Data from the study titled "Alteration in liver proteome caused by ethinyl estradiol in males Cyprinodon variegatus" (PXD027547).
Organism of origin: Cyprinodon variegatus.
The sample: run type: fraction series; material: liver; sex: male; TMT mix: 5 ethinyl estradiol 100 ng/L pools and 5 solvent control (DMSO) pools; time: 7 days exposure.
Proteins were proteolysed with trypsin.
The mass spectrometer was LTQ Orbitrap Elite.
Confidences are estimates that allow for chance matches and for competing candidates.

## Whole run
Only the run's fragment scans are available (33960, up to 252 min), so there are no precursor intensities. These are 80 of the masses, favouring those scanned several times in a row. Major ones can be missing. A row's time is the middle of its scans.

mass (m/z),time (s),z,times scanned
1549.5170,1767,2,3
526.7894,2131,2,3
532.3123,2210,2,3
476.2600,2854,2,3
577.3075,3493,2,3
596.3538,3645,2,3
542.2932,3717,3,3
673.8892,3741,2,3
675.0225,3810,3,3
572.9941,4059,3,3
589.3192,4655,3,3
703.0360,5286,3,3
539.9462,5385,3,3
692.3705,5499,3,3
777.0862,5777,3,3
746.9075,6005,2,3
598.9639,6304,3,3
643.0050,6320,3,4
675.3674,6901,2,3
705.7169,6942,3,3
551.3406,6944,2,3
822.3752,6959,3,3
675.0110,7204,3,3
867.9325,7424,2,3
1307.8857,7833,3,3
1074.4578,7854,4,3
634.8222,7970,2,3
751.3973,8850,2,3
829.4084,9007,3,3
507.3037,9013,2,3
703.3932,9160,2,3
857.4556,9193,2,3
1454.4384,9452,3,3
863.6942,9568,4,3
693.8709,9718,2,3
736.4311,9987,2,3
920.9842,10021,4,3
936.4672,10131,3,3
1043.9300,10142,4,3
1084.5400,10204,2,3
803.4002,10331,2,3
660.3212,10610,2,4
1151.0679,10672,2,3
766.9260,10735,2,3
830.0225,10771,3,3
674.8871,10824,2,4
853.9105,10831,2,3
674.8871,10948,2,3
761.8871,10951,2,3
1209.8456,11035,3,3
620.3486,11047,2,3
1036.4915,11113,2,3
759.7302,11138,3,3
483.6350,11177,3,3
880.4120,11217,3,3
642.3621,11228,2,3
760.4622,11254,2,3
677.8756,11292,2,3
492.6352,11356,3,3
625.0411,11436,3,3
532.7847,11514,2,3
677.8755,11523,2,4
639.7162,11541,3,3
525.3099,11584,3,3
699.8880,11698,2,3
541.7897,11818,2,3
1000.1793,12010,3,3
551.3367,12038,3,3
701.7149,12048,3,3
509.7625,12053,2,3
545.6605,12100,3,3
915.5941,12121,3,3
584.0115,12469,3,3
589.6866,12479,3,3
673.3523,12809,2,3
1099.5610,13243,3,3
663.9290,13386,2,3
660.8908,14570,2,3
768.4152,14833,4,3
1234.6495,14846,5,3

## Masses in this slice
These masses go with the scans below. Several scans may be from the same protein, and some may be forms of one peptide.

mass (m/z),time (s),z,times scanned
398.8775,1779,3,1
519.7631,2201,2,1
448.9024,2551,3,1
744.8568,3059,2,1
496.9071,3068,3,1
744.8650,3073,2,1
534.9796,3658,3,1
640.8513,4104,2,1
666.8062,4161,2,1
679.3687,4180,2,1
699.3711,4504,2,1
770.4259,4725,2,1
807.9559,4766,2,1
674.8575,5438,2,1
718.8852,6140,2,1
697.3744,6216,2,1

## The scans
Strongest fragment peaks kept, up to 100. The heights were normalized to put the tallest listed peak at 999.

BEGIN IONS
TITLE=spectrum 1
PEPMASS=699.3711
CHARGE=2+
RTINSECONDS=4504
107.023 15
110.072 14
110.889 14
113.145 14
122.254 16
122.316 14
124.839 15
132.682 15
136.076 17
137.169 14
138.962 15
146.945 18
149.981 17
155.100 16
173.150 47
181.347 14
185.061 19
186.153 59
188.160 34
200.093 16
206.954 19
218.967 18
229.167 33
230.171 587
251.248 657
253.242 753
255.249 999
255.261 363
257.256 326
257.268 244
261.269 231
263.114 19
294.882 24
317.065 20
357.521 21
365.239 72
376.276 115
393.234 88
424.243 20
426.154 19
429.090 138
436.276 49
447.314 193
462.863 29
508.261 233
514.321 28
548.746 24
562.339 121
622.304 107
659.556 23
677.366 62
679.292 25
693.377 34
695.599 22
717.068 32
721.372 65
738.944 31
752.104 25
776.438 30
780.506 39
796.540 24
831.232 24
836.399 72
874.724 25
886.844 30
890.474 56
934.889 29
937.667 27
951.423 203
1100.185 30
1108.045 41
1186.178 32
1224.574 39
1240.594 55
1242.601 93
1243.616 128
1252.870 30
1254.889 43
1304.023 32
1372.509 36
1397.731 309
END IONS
What it could be: {"[+229.1629]-YDNVDDAK[+229.1629]": "99%"}
Ions assigned:
376.276 y1
447.314 y2
562.339 y3
677.366 y4
776.438 y5
890.474 y6
393.234 b1
508.261 b2
622.304 b3
721.372 b4
836.399 b5
951.423 b6
365.239 a1
693.377 a4
1397.731 precursor
136.076 immonium Y
230.171 intact tag

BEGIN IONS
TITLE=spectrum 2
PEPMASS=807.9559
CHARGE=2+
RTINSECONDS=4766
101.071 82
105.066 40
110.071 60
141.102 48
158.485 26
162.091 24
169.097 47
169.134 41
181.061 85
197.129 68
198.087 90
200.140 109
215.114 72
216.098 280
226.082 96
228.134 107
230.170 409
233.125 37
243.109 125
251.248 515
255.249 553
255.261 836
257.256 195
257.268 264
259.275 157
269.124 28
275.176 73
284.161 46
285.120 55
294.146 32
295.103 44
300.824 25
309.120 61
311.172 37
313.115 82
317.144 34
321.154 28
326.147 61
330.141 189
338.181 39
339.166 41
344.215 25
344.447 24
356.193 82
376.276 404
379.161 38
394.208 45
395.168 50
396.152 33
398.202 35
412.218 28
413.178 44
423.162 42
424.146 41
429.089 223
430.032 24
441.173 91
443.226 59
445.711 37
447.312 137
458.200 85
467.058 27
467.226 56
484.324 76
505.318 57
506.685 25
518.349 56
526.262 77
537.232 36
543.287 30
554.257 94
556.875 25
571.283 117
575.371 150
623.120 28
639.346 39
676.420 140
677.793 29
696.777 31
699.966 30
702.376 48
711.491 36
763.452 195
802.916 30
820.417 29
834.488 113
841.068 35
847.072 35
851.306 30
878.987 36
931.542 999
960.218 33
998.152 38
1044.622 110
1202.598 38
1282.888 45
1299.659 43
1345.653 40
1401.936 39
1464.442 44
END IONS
What it could be: {"GASQNIIPASTGAAK[+229.1629]": "99%"}
Ions assigned:
376.276 y1
447.312 y2
518.349 y3
575.371 y4
676.420 y5
763.452 y6
834.488 y7
931.542 y8
1044.622 y9
216.098 b3
458.200 b5
571.283 b6
198.087 b3-H2O
326.147 b4-H2O
441.173 b5-NH3
554.257 b6-NH3
101.071 a2
543.287 a6
317.144 ASTG internal
330.141 SQN internal
356.193 QNI internal
443.226 SQNI internal
230.170 intact tag

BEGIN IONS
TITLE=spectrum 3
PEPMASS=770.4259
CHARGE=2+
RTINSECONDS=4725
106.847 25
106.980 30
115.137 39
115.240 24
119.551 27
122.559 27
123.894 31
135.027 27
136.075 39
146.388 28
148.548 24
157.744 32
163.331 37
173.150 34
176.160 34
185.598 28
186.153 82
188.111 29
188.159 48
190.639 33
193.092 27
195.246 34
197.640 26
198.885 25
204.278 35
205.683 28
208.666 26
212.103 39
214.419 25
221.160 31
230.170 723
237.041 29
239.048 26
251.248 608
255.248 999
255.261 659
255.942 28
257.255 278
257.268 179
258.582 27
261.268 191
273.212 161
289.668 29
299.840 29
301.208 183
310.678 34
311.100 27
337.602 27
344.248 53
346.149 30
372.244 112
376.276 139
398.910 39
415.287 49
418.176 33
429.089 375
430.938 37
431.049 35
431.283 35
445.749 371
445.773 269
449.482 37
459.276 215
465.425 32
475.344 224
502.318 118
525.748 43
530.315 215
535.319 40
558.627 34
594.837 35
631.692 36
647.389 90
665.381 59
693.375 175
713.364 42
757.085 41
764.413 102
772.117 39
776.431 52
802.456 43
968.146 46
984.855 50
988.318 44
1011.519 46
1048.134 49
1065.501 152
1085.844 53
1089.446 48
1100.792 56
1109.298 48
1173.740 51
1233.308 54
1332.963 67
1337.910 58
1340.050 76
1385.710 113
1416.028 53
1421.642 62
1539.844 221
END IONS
What it could be: {"[+229.1629]-AASAYAEGDVK[+229.1629]": "99%"}
Ions assigned:
376.276 y1
475.344 y2
647.389 y4
776.431 y5
301.208 b1
372.244 b2
459.276 b3
530.315 b4
693.375 b5
764.413 b6
1065.501 b9
273.212 a1
344.248 a2
431.283 a3
502.318 a4
665.381 a5
1539.844 precursor
136.075 immonium Y
230.170 intact tag

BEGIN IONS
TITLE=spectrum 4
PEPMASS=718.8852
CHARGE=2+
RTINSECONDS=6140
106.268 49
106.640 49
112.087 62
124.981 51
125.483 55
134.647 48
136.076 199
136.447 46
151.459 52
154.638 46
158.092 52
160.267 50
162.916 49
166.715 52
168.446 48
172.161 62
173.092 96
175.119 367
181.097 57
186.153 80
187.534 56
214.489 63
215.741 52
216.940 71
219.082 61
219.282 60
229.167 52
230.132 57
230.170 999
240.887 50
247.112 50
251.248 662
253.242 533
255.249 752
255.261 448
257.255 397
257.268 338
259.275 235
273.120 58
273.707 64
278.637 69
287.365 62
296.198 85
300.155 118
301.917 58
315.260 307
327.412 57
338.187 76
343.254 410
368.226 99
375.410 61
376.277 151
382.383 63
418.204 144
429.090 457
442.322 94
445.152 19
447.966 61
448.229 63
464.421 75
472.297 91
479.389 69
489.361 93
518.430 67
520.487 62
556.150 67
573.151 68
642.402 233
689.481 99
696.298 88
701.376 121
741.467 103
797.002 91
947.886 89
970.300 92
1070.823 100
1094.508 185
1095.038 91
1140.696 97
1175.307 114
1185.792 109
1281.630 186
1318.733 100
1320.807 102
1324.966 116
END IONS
What it could be: {"[+229.1629]-IVAEVYDQDR": "75%", "another sequence or form": "25%"}
Ions assigned:
175.119 y1
418.204 y3
696.298 y5
1094.508 y9
343.254 b1
442.322 b2
642.402 b4
741.467 b5
158.092 y1-NH3
273.120 y2-NH3
315.260 a1
112.087 immonium R-NH3
136.076 immonium Y
230.170 intact tag

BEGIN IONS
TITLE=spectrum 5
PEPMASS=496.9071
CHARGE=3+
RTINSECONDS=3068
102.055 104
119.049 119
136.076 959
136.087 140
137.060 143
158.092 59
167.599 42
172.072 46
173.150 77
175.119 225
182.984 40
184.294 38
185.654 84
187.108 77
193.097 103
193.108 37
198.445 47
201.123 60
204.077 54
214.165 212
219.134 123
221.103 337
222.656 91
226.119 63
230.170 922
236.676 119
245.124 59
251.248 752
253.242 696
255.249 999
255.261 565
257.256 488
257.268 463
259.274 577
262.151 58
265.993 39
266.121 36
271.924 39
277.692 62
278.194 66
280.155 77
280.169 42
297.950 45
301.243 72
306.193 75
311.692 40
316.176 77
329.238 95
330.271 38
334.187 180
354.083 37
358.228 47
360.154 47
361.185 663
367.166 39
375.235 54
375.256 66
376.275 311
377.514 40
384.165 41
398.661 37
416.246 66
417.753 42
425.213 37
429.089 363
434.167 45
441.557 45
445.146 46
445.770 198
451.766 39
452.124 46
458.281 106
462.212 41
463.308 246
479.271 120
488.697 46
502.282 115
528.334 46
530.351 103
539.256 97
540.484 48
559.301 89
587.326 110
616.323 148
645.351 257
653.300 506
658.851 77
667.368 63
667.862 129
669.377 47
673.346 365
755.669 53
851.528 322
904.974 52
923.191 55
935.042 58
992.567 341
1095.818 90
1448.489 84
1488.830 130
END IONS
What it could be: {"[+229.1629]-TGGGGGGYGGGGYSR": "99%"}
Ions assigned:
175.119 y1
262.151 y2
425.213 y3
539.256 y5
653.300 y7
502.282 b4
559.301 b5
616.323 b6
673.346 b7
158.092 y1-NH3
245.124 y2-NH3
645.351 a7
136.076 immonium Y
230.170 intact tag

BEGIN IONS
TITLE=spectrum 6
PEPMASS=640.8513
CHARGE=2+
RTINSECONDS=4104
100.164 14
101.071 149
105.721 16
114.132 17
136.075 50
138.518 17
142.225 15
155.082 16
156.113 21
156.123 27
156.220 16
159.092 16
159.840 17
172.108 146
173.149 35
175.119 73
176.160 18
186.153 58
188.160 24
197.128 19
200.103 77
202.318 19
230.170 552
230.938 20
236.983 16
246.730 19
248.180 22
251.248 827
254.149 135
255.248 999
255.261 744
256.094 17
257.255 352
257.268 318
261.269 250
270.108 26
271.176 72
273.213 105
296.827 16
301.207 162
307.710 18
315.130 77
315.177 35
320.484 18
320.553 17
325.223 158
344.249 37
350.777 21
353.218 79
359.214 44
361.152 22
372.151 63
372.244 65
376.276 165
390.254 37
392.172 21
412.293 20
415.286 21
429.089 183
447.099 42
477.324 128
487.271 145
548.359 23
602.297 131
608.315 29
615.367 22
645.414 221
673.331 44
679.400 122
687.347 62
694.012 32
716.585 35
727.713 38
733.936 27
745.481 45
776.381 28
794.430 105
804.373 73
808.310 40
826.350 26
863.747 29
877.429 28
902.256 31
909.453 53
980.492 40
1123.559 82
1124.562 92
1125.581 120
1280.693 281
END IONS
What it could be: {"[+229.1629]-AAN[+0.9840]DAMTK[+229.1629]": "99%"}
Ions assigned:
376.276 y1
477.324 y2
679.400 y4
794.430 y5
909.453 y6
980.492 y7
301.207 b1
372.244 b2
487.271 b3
602.297 b4
673.331 b5
804.373 b6
273.213 a1
344.249 a2
776.381 a6
1280.693 precursor
230.170 intact tag

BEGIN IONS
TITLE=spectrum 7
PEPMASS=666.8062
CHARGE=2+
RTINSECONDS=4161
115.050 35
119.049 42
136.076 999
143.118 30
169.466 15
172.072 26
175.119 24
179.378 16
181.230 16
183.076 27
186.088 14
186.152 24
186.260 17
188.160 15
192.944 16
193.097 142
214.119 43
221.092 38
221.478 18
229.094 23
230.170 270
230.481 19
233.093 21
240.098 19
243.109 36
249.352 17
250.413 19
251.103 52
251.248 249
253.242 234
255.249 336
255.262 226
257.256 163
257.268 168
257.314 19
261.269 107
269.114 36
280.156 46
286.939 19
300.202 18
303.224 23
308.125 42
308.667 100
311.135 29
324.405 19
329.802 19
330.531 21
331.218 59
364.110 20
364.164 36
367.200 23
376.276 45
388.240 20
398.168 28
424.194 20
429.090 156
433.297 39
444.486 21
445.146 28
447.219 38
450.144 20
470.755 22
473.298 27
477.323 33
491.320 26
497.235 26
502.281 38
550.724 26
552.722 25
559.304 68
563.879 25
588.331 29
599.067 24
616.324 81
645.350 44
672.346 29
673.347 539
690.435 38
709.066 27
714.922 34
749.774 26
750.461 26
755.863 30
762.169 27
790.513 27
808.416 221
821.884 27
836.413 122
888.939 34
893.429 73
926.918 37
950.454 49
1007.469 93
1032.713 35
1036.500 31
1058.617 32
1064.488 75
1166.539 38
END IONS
Compared with scan 5, the neutral mass is about 156.10 Da lighter. Recurring here: scan 5's b4, b5, b6 and b7. Shifted by that mass: that scan's y3 to 269.114 (y2 here).
What it could be: {"[+229.1629]-TGGGGGGYGGGGYS": "99%"}
Ions assigned:
269.114 y2
331.218 b1
388.240 b2
502.281 b4
559.304 b5
616.324 b6
673.347 b7
836.413 b8
893.429 b9
950.454 b10
1007.469 b11
1064.488 b12
251.103 y2-H2O
308.125 y3-H2O
303.224 a1
588.331 a6
645.350 a7
808.416 a8
1036.500 a12
172.072 GGG internal
229.094 GGGG internal
136.076 immonium Y
230.170 intact tag

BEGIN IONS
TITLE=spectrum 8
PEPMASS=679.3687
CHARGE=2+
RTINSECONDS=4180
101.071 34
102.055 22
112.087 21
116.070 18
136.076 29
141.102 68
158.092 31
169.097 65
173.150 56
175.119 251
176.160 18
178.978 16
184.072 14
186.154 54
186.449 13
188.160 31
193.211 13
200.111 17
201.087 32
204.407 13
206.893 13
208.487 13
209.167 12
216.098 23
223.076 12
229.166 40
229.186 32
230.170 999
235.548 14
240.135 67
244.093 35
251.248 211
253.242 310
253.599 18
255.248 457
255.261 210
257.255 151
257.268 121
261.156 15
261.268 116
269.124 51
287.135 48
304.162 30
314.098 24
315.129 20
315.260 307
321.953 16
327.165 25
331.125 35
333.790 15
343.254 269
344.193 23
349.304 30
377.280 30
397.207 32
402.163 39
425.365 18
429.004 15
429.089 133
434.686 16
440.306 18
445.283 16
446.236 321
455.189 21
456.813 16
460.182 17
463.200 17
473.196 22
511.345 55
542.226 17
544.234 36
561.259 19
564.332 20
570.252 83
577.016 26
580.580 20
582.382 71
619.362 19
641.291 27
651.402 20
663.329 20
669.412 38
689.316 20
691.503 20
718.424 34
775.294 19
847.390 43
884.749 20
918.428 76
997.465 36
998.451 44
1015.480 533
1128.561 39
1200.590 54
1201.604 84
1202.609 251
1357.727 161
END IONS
What it could be: {"[+229.1629]-LPAASQDAAER": "99%"}
Ions assigned:
175.119 y1
304.162 y2
446.236 y4
561.259 y5
689.316 y6
847.390 y8
918.428 y9
1015.480 y10
343.254 b1
440.306 b2
511.345 b3
582.382 b4
669.412 b5
158.092 y1-NH3
287.135 y2-NH3
544.234 y5-NH3
997.465 y10-H2O
998.451 y10-NH3
651.402 b5-H2O
315.260 a1
1357.727 precursor
240.135 PAA internal
315.129 QDA internal
327.165 PAAS internal
331.125 SQD internal
402.163 ASQD internal
570.252 PAASQD internal
101.071 immonium Q
102.055 immonium E
112.087 immonium R-NH3
230.170 intact tag

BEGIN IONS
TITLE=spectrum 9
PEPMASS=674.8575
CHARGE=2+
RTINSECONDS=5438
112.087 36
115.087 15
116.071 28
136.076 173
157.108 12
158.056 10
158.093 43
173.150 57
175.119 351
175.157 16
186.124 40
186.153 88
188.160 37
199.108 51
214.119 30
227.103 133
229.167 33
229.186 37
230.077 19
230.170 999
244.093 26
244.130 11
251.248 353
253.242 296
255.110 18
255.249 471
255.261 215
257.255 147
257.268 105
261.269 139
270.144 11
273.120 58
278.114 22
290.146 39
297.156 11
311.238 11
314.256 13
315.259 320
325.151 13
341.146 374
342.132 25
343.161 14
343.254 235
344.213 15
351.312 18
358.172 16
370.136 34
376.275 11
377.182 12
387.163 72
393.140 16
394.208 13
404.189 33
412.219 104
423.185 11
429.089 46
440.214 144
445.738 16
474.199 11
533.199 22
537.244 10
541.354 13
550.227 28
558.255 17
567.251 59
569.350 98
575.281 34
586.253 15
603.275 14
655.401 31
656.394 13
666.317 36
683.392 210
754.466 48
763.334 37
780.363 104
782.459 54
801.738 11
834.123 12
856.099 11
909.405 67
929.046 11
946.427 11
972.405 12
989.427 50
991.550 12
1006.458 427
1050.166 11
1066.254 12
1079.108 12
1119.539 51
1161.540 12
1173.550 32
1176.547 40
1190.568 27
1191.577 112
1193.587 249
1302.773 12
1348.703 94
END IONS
What it could be: {"[+229.1629]-LPENVYNDR": "99%"}
Ions assigned:
175.119 y1
290.146 y2
404.189 y3
567.251 y4
666.317 y5
780.363 y6
909.405 y7
1006.458 y8
343.254 b1
569.350 b3
683.392 b4
782.459 b5
157.108 y1-H2O
158.093 y1-NH3
273.120 y2-NH3
387.163 y3-NH3
550.227 y4-NH3
325.151 y5-NH3^2
763.334 y6-NH3
989.427 y8-NH3
315.259 a1
541.354 a3
655.401 a4
754.466 a5
1348.703 precursor
341.146 PEN internal
343.161 ENV internal
377.182 NVY internal
393.140 YND internal
440.214 PENV internal
603.275 PENVY internal
112.087 immonium R-NH3
136.076 immonium Y
230.170 intact tag

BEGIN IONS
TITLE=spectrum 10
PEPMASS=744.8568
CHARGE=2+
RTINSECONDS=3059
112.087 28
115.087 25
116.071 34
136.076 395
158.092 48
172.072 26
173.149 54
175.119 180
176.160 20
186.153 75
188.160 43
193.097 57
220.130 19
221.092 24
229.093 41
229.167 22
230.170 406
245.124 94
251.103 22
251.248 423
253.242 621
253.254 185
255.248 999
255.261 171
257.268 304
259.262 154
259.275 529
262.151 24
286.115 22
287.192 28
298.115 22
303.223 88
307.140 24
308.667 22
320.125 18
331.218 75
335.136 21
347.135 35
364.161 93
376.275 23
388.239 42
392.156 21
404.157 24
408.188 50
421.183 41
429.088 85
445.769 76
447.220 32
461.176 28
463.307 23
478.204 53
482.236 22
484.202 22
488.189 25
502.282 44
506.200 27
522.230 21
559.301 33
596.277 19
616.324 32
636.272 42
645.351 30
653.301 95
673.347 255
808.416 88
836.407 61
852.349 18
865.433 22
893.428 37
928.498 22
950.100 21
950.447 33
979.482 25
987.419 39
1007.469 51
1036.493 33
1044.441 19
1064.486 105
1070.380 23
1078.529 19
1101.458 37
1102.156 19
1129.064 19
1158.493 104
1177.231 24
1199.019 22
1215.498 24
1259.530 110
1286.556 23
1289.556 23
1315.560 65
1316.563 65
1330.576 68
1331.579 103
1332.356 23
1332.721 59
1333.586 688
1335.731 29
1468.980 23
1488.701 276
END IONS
The same neutral mass as scan 5, at another charge and at about the same time. The peaks in common include scan 5's b4, b5, b6, b7, y1, y2 and y7.
What it could be: {"[+229.1629]-TGGGGGGYGGGGYSR": "99%"}
Ions assigned:
175.119 y1
262.151 y2
482.236 y4
596.277 y6
653.301 y7
987.419 y11
1044.441 y12
1101.458 y13
1158.493 y14
331.218 b1
388.239 b2
502.282 b4
559.301 b5
616.324 b6
673.347 b7
836.407 b8
893.428 b9
950.447 b10
1007.469 b11
1064.486 b12
158.092 y1-NH3
245.124 y2-NH3
408.188 y3-NH3
522.230 y5-NH3
636.272 y7-NH3
303.223 a1
645.351 a7
808.416 a8
865.433 a9
979.482 a11
1036.493 a12
1488.701 precursor
172.072 GGG internal
229.093 GGGG internal
335.136 GGGY internal
112.087 immonium R-NH3
136.076 immonium Y
230.170 intact tag

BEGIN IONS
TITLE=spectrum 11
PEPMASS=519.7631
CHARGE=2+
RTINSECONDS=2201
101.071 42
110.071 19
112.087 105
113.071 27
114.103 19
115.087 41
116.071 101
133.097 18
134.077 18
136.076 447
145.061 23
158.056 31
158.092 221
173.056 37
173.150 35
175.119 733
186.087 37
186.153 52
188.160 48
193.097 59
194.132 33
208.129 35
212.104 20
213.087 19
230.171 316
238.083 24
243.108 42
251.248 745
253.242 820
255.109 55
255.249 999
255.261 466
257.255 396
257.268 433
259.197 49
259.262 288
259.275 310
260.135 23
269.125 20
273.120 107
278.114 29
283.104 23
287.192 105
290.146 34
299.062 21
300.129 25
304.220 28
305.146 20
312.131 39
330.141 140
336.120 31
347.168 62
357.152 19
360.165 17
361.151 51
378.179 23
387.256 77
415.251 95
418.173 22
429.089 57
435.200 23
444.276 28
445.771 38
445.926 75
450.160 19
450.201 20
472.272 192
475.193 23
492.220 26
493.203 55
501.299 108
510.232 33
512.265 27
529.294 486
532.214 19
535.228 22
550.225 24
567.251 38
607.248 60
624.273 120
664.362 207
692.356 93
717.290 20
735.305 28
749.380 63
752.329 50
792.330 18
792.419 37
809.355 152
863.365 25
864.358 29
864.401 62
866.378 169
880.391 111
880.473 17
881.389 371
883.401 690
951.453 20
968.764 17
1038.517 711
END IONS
What it could be: {"[+229.1629]-GQGGYGDR": "99%"}
Ions assigned:
175.119 y1
290.146 y2
347.168 y3
510.232 y4
567.251 y5
624.273 y6
752.329 y7
287.192 b1
415.251 b2
472.272 b3
529.294 b4
692.356 b5
749.380 b6
864.401 b7
158.092 y1-NH3
273.120 y2-NH3
330.141 y3-NH3
492.220 y4-H2O
493.203 y4-NH3
550.225 y5-NH3
607.248 y6-NH3
735.305 y7-NH3
512.265 b4-NH3
259.197 a1
387.256 a2
444.276 a3
501.299 a4
664.362 a5
1038.517 precursor
243.108 QGG internal
278.114 GGY internal
336.120 YGD internal
101.071 immonium Q
112.087 immonium R-NH3
136.076 immonium Y
230.171 intact tag

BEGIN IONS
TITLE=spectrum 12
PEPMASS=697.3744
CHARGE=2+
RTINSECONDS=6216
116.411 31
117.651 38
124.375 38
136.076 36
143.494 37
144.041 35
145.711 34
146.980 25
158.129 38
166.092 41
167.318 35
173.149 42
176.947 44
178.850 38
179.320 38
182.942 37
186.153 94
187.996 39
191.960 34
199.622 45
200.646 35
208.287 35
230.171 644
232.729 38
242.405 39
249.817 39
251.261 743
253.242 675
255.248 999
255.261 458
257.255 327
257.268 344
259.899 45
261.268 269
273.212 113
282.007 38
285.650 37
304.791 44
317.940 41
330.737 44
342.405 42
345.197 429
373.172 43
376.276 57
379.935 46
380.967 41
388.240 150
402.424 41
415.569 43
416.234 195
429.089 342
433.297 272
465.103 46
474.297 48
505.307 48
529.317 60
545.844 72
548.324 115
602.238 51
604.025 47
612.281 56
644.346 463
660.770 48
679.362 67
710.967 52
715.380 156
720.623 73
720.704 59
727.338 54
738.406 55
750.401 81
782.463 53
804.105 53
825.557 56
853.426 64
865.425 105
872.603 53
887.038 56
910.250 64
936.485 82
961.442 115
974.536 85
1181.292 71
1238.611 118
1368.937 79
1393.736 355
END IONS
What it could be: {"[+229.1629]-DALDAMN[+0.9840]GK[+229.1629]": "99%"}
Ions assigned:
376.276 y1
433.297 y2
548.324 y3
679.362 y4
750.401 y5
865.425 y6
345.197 b1
416.234 b2
529.317 b3
644.346 b4
715.380 b5
961.442 b7
388.240 a2
1393.736 precursor
230.171 intact tag

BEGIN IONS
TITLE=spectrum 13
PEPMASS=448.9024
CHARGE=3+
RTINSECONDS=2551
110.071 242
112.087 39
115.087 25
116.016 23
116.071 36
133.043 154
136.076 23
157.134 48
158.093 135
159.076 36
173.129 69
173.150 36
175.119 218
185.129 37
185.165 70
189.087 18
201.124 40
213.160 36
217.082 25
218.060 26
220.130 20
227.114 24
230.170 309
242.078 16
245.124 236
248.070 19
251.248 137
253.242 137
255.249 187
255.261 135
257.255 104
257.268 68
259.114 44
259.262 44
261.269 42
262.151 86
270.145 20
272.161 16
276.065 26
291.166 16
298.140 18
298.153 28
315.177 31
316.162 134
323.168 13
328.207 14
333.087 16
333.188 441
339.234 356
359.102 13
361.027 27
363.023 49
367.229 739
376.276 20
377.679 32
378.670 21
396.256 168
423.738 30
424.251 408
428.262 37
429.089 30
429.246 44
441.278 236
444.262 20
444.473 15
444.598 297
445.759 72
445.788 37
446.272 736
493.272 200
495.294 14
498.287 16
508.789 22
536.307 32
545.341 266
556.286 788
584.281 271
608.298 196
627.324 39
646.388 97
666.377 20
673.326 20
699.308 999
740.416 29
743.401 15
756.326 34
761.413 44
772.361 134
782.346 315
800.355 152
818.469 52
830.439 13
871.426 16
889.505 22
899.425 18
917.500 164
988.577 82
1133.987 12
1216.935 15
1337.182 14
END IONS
What it could be: {"[+229.1629]-HGC[+57.0215]DTVIASR": "99%"}
Ions assigned:
175.119 y1
262.151 y2
333.188 y3
446.272 y4
545.341 y5
646.388 y6
761.413 y7
367.229 b1
424.251 b2
584.281 b3
699.308 b4
800.355 b5
899.425 b6
158.093 y1-NH3
245.124 y2-NH3
315.177 y3-H2O
316.162 y3-NH3
428.262 y4-H2O
429.246 y4-NH3
743.401 y7-H2O
782.346 b5-H2O
339.234 a1
396.256 a2
556.286 a3
772.361 a5
871.426 a6
157.134 IA-CO internal
159.076 AS internal
173.129 TV-CO internal
185.129 IA internal
185.165 VI-CO internal
189.087 DT-CO internal
201.124 TV internal
213.160 VI internal
217.082 DT internal
218.060 GC[+57.0215] internal
248.070 C[+57.0215]D-CO internal
272.161 IAS internal
276.065 C[+57.0215]D internal
333.087 GC[+57.0215]D internal
110.071 immonium H
112.087 immonium R-NH3
133.043 immonium C(cam)
230.170 intact tag

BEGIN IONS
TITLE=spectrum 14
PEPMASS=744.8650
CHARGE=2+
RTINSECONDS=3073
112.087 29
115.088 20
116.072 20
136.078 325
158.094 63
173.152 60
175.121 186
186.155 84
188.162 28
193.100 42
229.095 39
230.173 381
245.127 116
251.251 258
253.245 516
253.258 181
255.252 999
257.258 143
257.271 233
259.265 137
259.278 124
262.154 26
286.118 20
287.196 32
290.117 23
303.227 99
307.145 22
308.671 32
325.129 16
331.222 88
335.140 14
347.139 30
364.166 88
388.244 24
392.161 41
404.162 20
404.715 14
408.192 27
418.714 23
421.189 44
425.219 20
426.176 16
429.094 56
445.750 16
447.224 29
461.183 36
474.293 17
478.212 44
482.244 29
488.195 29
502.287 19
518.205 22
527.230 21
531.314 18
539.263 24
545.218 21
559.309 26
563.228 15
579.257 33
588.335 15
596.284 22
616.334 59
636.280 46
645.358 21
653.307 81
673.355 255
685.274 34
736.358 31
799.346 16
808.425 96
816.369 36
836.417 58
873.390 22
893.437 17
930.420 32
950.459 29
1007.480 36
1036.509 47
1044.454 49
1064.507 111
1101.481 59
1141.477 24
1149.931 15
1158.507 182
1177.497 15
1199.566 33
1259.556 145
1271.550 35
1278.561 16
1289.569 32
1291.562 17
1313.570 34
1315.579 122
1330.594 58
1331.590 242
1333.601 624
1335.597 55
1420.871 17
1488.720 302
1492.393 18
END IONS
The same neutral mass as scan 5, at another charge and at about the same time. Shared peaks include scan 5's b5, b6, b7, y1, y2, y3, y5 and y7.
What it could be: {"[+229.1629]-TGGGGGGYGGGGYSR": "90%"}
Ions assigned:
175.121 y1
262.154 y2
425.219 y3
482.244 y4
539.263 y5
596.284 y6
653.307 y7
816.369 y8
873.390 y9
930.420 y10
1044.454 y12
1101.481 y13
1158.507 y14
331.222 b1
388.244 b2
502.287 b4
559.309 b5
616.334 b6
673.355 b7
836.417 b8
893.437 b9
950.459 b10
1007.480 b11
1064.507 b12
158.094 y1-NH3
245.127 y2-NH3
408.192 y3-NH3
579.257 y6-NH3
636.280 y7-NH3
799.346 y8-NH3
1141.477 y14-NH3
303.227 a1
474.293 a4
531.314 a5
588.335 a6
645.358 a7
808.425 a8
1036.509 a12
736.358 precursor-NH3^2
1488.720 precursor
229.095 GGGG internal
335.140 GGGY internal
112.087 immonium R-NH3
136.078 immonium Y
230.173 intact tag

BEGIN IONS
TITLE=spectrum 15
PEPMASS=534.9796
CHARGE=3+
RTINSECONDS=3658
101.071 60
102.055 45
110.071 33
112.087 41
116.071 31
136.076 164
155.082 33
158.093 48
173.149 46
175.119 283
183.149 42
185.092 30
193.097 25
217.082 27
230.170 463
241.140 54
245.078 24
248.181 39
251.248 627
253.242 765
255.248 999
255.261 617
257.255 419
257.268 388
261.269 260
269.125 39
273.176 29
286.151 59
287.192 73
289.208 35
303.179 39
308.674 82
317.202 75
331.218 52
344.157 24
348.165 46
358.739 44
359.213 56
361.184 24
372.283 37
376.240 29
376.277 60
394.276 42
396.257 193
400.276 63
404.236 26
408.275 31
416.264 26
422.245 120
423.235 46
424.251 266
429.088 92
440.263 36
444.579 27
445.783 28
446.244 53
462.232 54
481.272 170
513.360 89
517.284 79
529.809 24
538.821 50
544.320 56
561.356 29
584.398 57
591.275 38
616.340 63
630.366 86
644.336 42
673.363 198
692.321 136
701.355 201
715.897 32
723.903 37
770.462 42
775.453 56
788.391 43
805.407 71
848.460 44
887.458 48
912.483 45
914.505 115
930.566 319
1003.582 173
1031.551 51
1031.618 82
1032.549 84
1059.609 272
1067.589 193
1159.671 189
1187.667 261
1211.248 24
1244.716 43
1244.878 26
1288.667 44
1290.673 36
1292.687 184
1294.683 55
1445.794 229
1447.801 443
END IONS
What it could be: {"[+229.1629]-EK[+229.1629]VDEQIQR": "99%"}
Ions assigned:
175.119 y1
303.179 y2
416.264 y3
544.320 y4
673.363 y5
788.391 y6
887.458 y7
1244.716 y8
359.213 b1
358.739 b2^2
408.275 b3^2
930.566 b4
1059.609 b5
1187.667 b6
158.093 y1-NH3
286.151 y2-NH3
331.218 a1
1031.618 a5
1159.671 a6
101.071 immonium Q
102.055 immonium E
112.087 immonium R-NH3
230.170 intact tag
Likely interfering peptide: [+229.1629]-GHGYGPLTETGER (3+, m/z 534.94): y3 361.184, b2 424.251, y4 462.232, b3 481.272, y5 591.275, b4 644.336, y6 692.321, b5 701.355, y7 805.407

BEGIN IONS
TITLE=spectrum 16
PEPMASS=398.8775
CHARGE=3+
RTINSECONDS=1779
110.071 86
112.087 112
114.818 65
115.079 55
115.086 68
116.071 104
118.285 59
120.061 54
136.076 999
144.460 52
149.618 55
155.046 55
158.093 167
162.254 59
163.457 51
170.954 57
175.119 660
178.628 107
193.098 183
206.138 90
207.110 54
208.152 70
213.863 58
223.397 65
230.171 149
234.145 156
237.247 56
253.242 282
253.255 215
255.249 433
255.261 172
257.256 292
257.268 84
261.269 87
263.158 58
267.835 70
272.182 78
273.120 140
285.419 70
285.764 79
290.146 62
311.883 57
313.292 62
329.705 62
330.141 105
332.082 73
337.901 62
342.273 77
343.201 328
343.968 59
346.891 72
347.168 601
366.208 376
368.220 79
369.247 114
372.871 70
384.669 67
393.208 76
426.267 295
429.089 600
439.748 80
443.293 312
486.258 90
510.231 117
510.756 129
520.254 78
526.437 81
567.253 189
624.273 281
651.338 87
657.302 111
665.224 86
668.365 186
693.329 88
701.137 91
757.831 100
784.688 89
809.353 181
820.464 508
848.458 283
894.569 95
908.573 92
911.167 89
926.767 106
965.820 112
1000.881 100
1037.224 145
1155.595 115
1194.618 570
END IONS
Against scan 11, this peptide measures about 156.10 Da heavier. Recurring here: scan 11's y1, y2, y3, y4, y5 and y6. Shifted by that mass: that scan's b1 to 443.293 (b2 here), b5 to 848.458 (b6 here).
What it could be: {"[+229.1629]-RGQGGYGDR": "99%"}
Ions assigned:
175.119 y1
290.146 y2
347.168 y3
510.231 y4
567.253 y5
624.273 y6
809.353 y8
443.293 b2
343.201 b5^2
848.458 b6
510.756 b8^2
158.093 y1-NH3
273.120 y2-NH3
330.141 y3-NH3
426.267 b2-NH3
668.365 b5-NH3
820.464 a6
1194.618 precursor
112.087 immonium R-NH3
136.076 immonium Y
230.171 intact tag

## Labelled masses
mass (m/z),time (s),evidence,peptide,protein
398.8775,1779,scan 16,[+229.1629]-RGQGGYGDR,Cold inducible RNA binding protein a (A0A3Q2DRW2)
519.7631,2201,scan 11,[+229.1629]-GQGGYGDR,Cold inducible RNA binding protein a (A0A3Q2DRW2)
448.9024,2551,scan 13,[+229.1629]-HGC[+57.0215]DTVIASR,"Peroxisomal 2,4-dienoyl-CoA reductase [(3E)-enoyl-CoA-producing] (A0A3Q2DM43)"
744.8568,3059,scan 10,[+229.1629]-TGGGGGGYGGGGYSR,Cold inducible RNA binding protein a (A0A3Q2DRW2)
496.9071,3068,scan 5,[+229.1629]-TGGGGGGYGGGGYSR,Cold inducible RNA binding protein a (A0A3Q2DRW2)
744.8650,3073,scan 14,[+229.1629]-TGGGGGGYGGGGYSR,Cold inducible RNA binding protein a (A0A3Q2DRW2)
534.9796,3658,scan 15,[+229.1629]-EK[+229.1629]VDEQIQR,hydroxymethylbilane synthase (A0A3Q2DNB4)
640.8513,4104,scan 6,[+229.1629]-AAN[+0.9840]DAMTK[+229.1629],"Peroxisomal 2,4-dienoyl-CoA reductase [(3E)-enoyl-CoA-producing] (A0A3Q2DM43)"
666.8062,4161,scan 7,[+229.1629]-TGGGGGGYGGGGYS,Cold inducible RNA binding protein a (A0A3Q2DRW2)
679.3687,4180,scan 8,[+229.1629]-LPAASQDAAER,hydroxymethylbilane synthase (A0A3Q2DNB4)
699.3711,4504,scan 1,[+229.1629]-YDNVDDAK[+229.1629],Cold inducible RNA binding protein a (A0A3Q2DRW2)
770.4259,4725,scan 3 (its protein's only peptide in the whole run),[+229.1629]-AASAYAEGDVK[+229.1629],cAMP-dependent protein kinase type II-alpha regulatory subunit (A0A3Q2E0X9) (rests on one peptide)
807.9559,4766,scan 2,GASQNIIPASTGAAK[+229.1629],Glyceraldehyde-3-phosphate dehydrogenase (A0A3Q2G876)
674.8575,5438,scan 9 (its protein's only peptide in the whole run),[+229.1629]-LPENVYNDR,Cytochrome b-c1 complex subunit 7 (A0A3Q2DEC6) (rests on one peptide)
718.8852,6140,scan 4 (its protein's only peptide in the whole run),[+229.1629]-IVAEVYDQDR (uncertain),"Poly-U binding splicing factor b (A0A3Q2GFX7), if the peptide is right (rests on one peptide)"
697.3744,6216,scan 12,[+229.1629]-DALDAMN[+0.9840]GK[+229.1629],Cold inducible RNA binding protein a (A0A3Q2DRW2)

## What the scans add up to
- Scans 1, 5, 7, 10, 11, 12, 14 and 16: 6 peptides of Cold inducible RNA binding protein a (A0A3Q2DRW2). These scans cover residues 53-69, 146-160 and 162-170 of its 185 residues.
- Scans 6 and 13: 2 peptides of Peroxisomal 2,4-dienoyl-CoA reductase [(3E)-enoyl-CoA-producing] (A0A3Q2DM43). These scans cover residues 57-66 and 189-196 of its 300 residues.
- Scans 8 and 15: 2 peptides of hydroxymethylbilane synthase (A0A3Q2DNB4). These scans cover residues 294-302 and 310-320 of its 348 residues.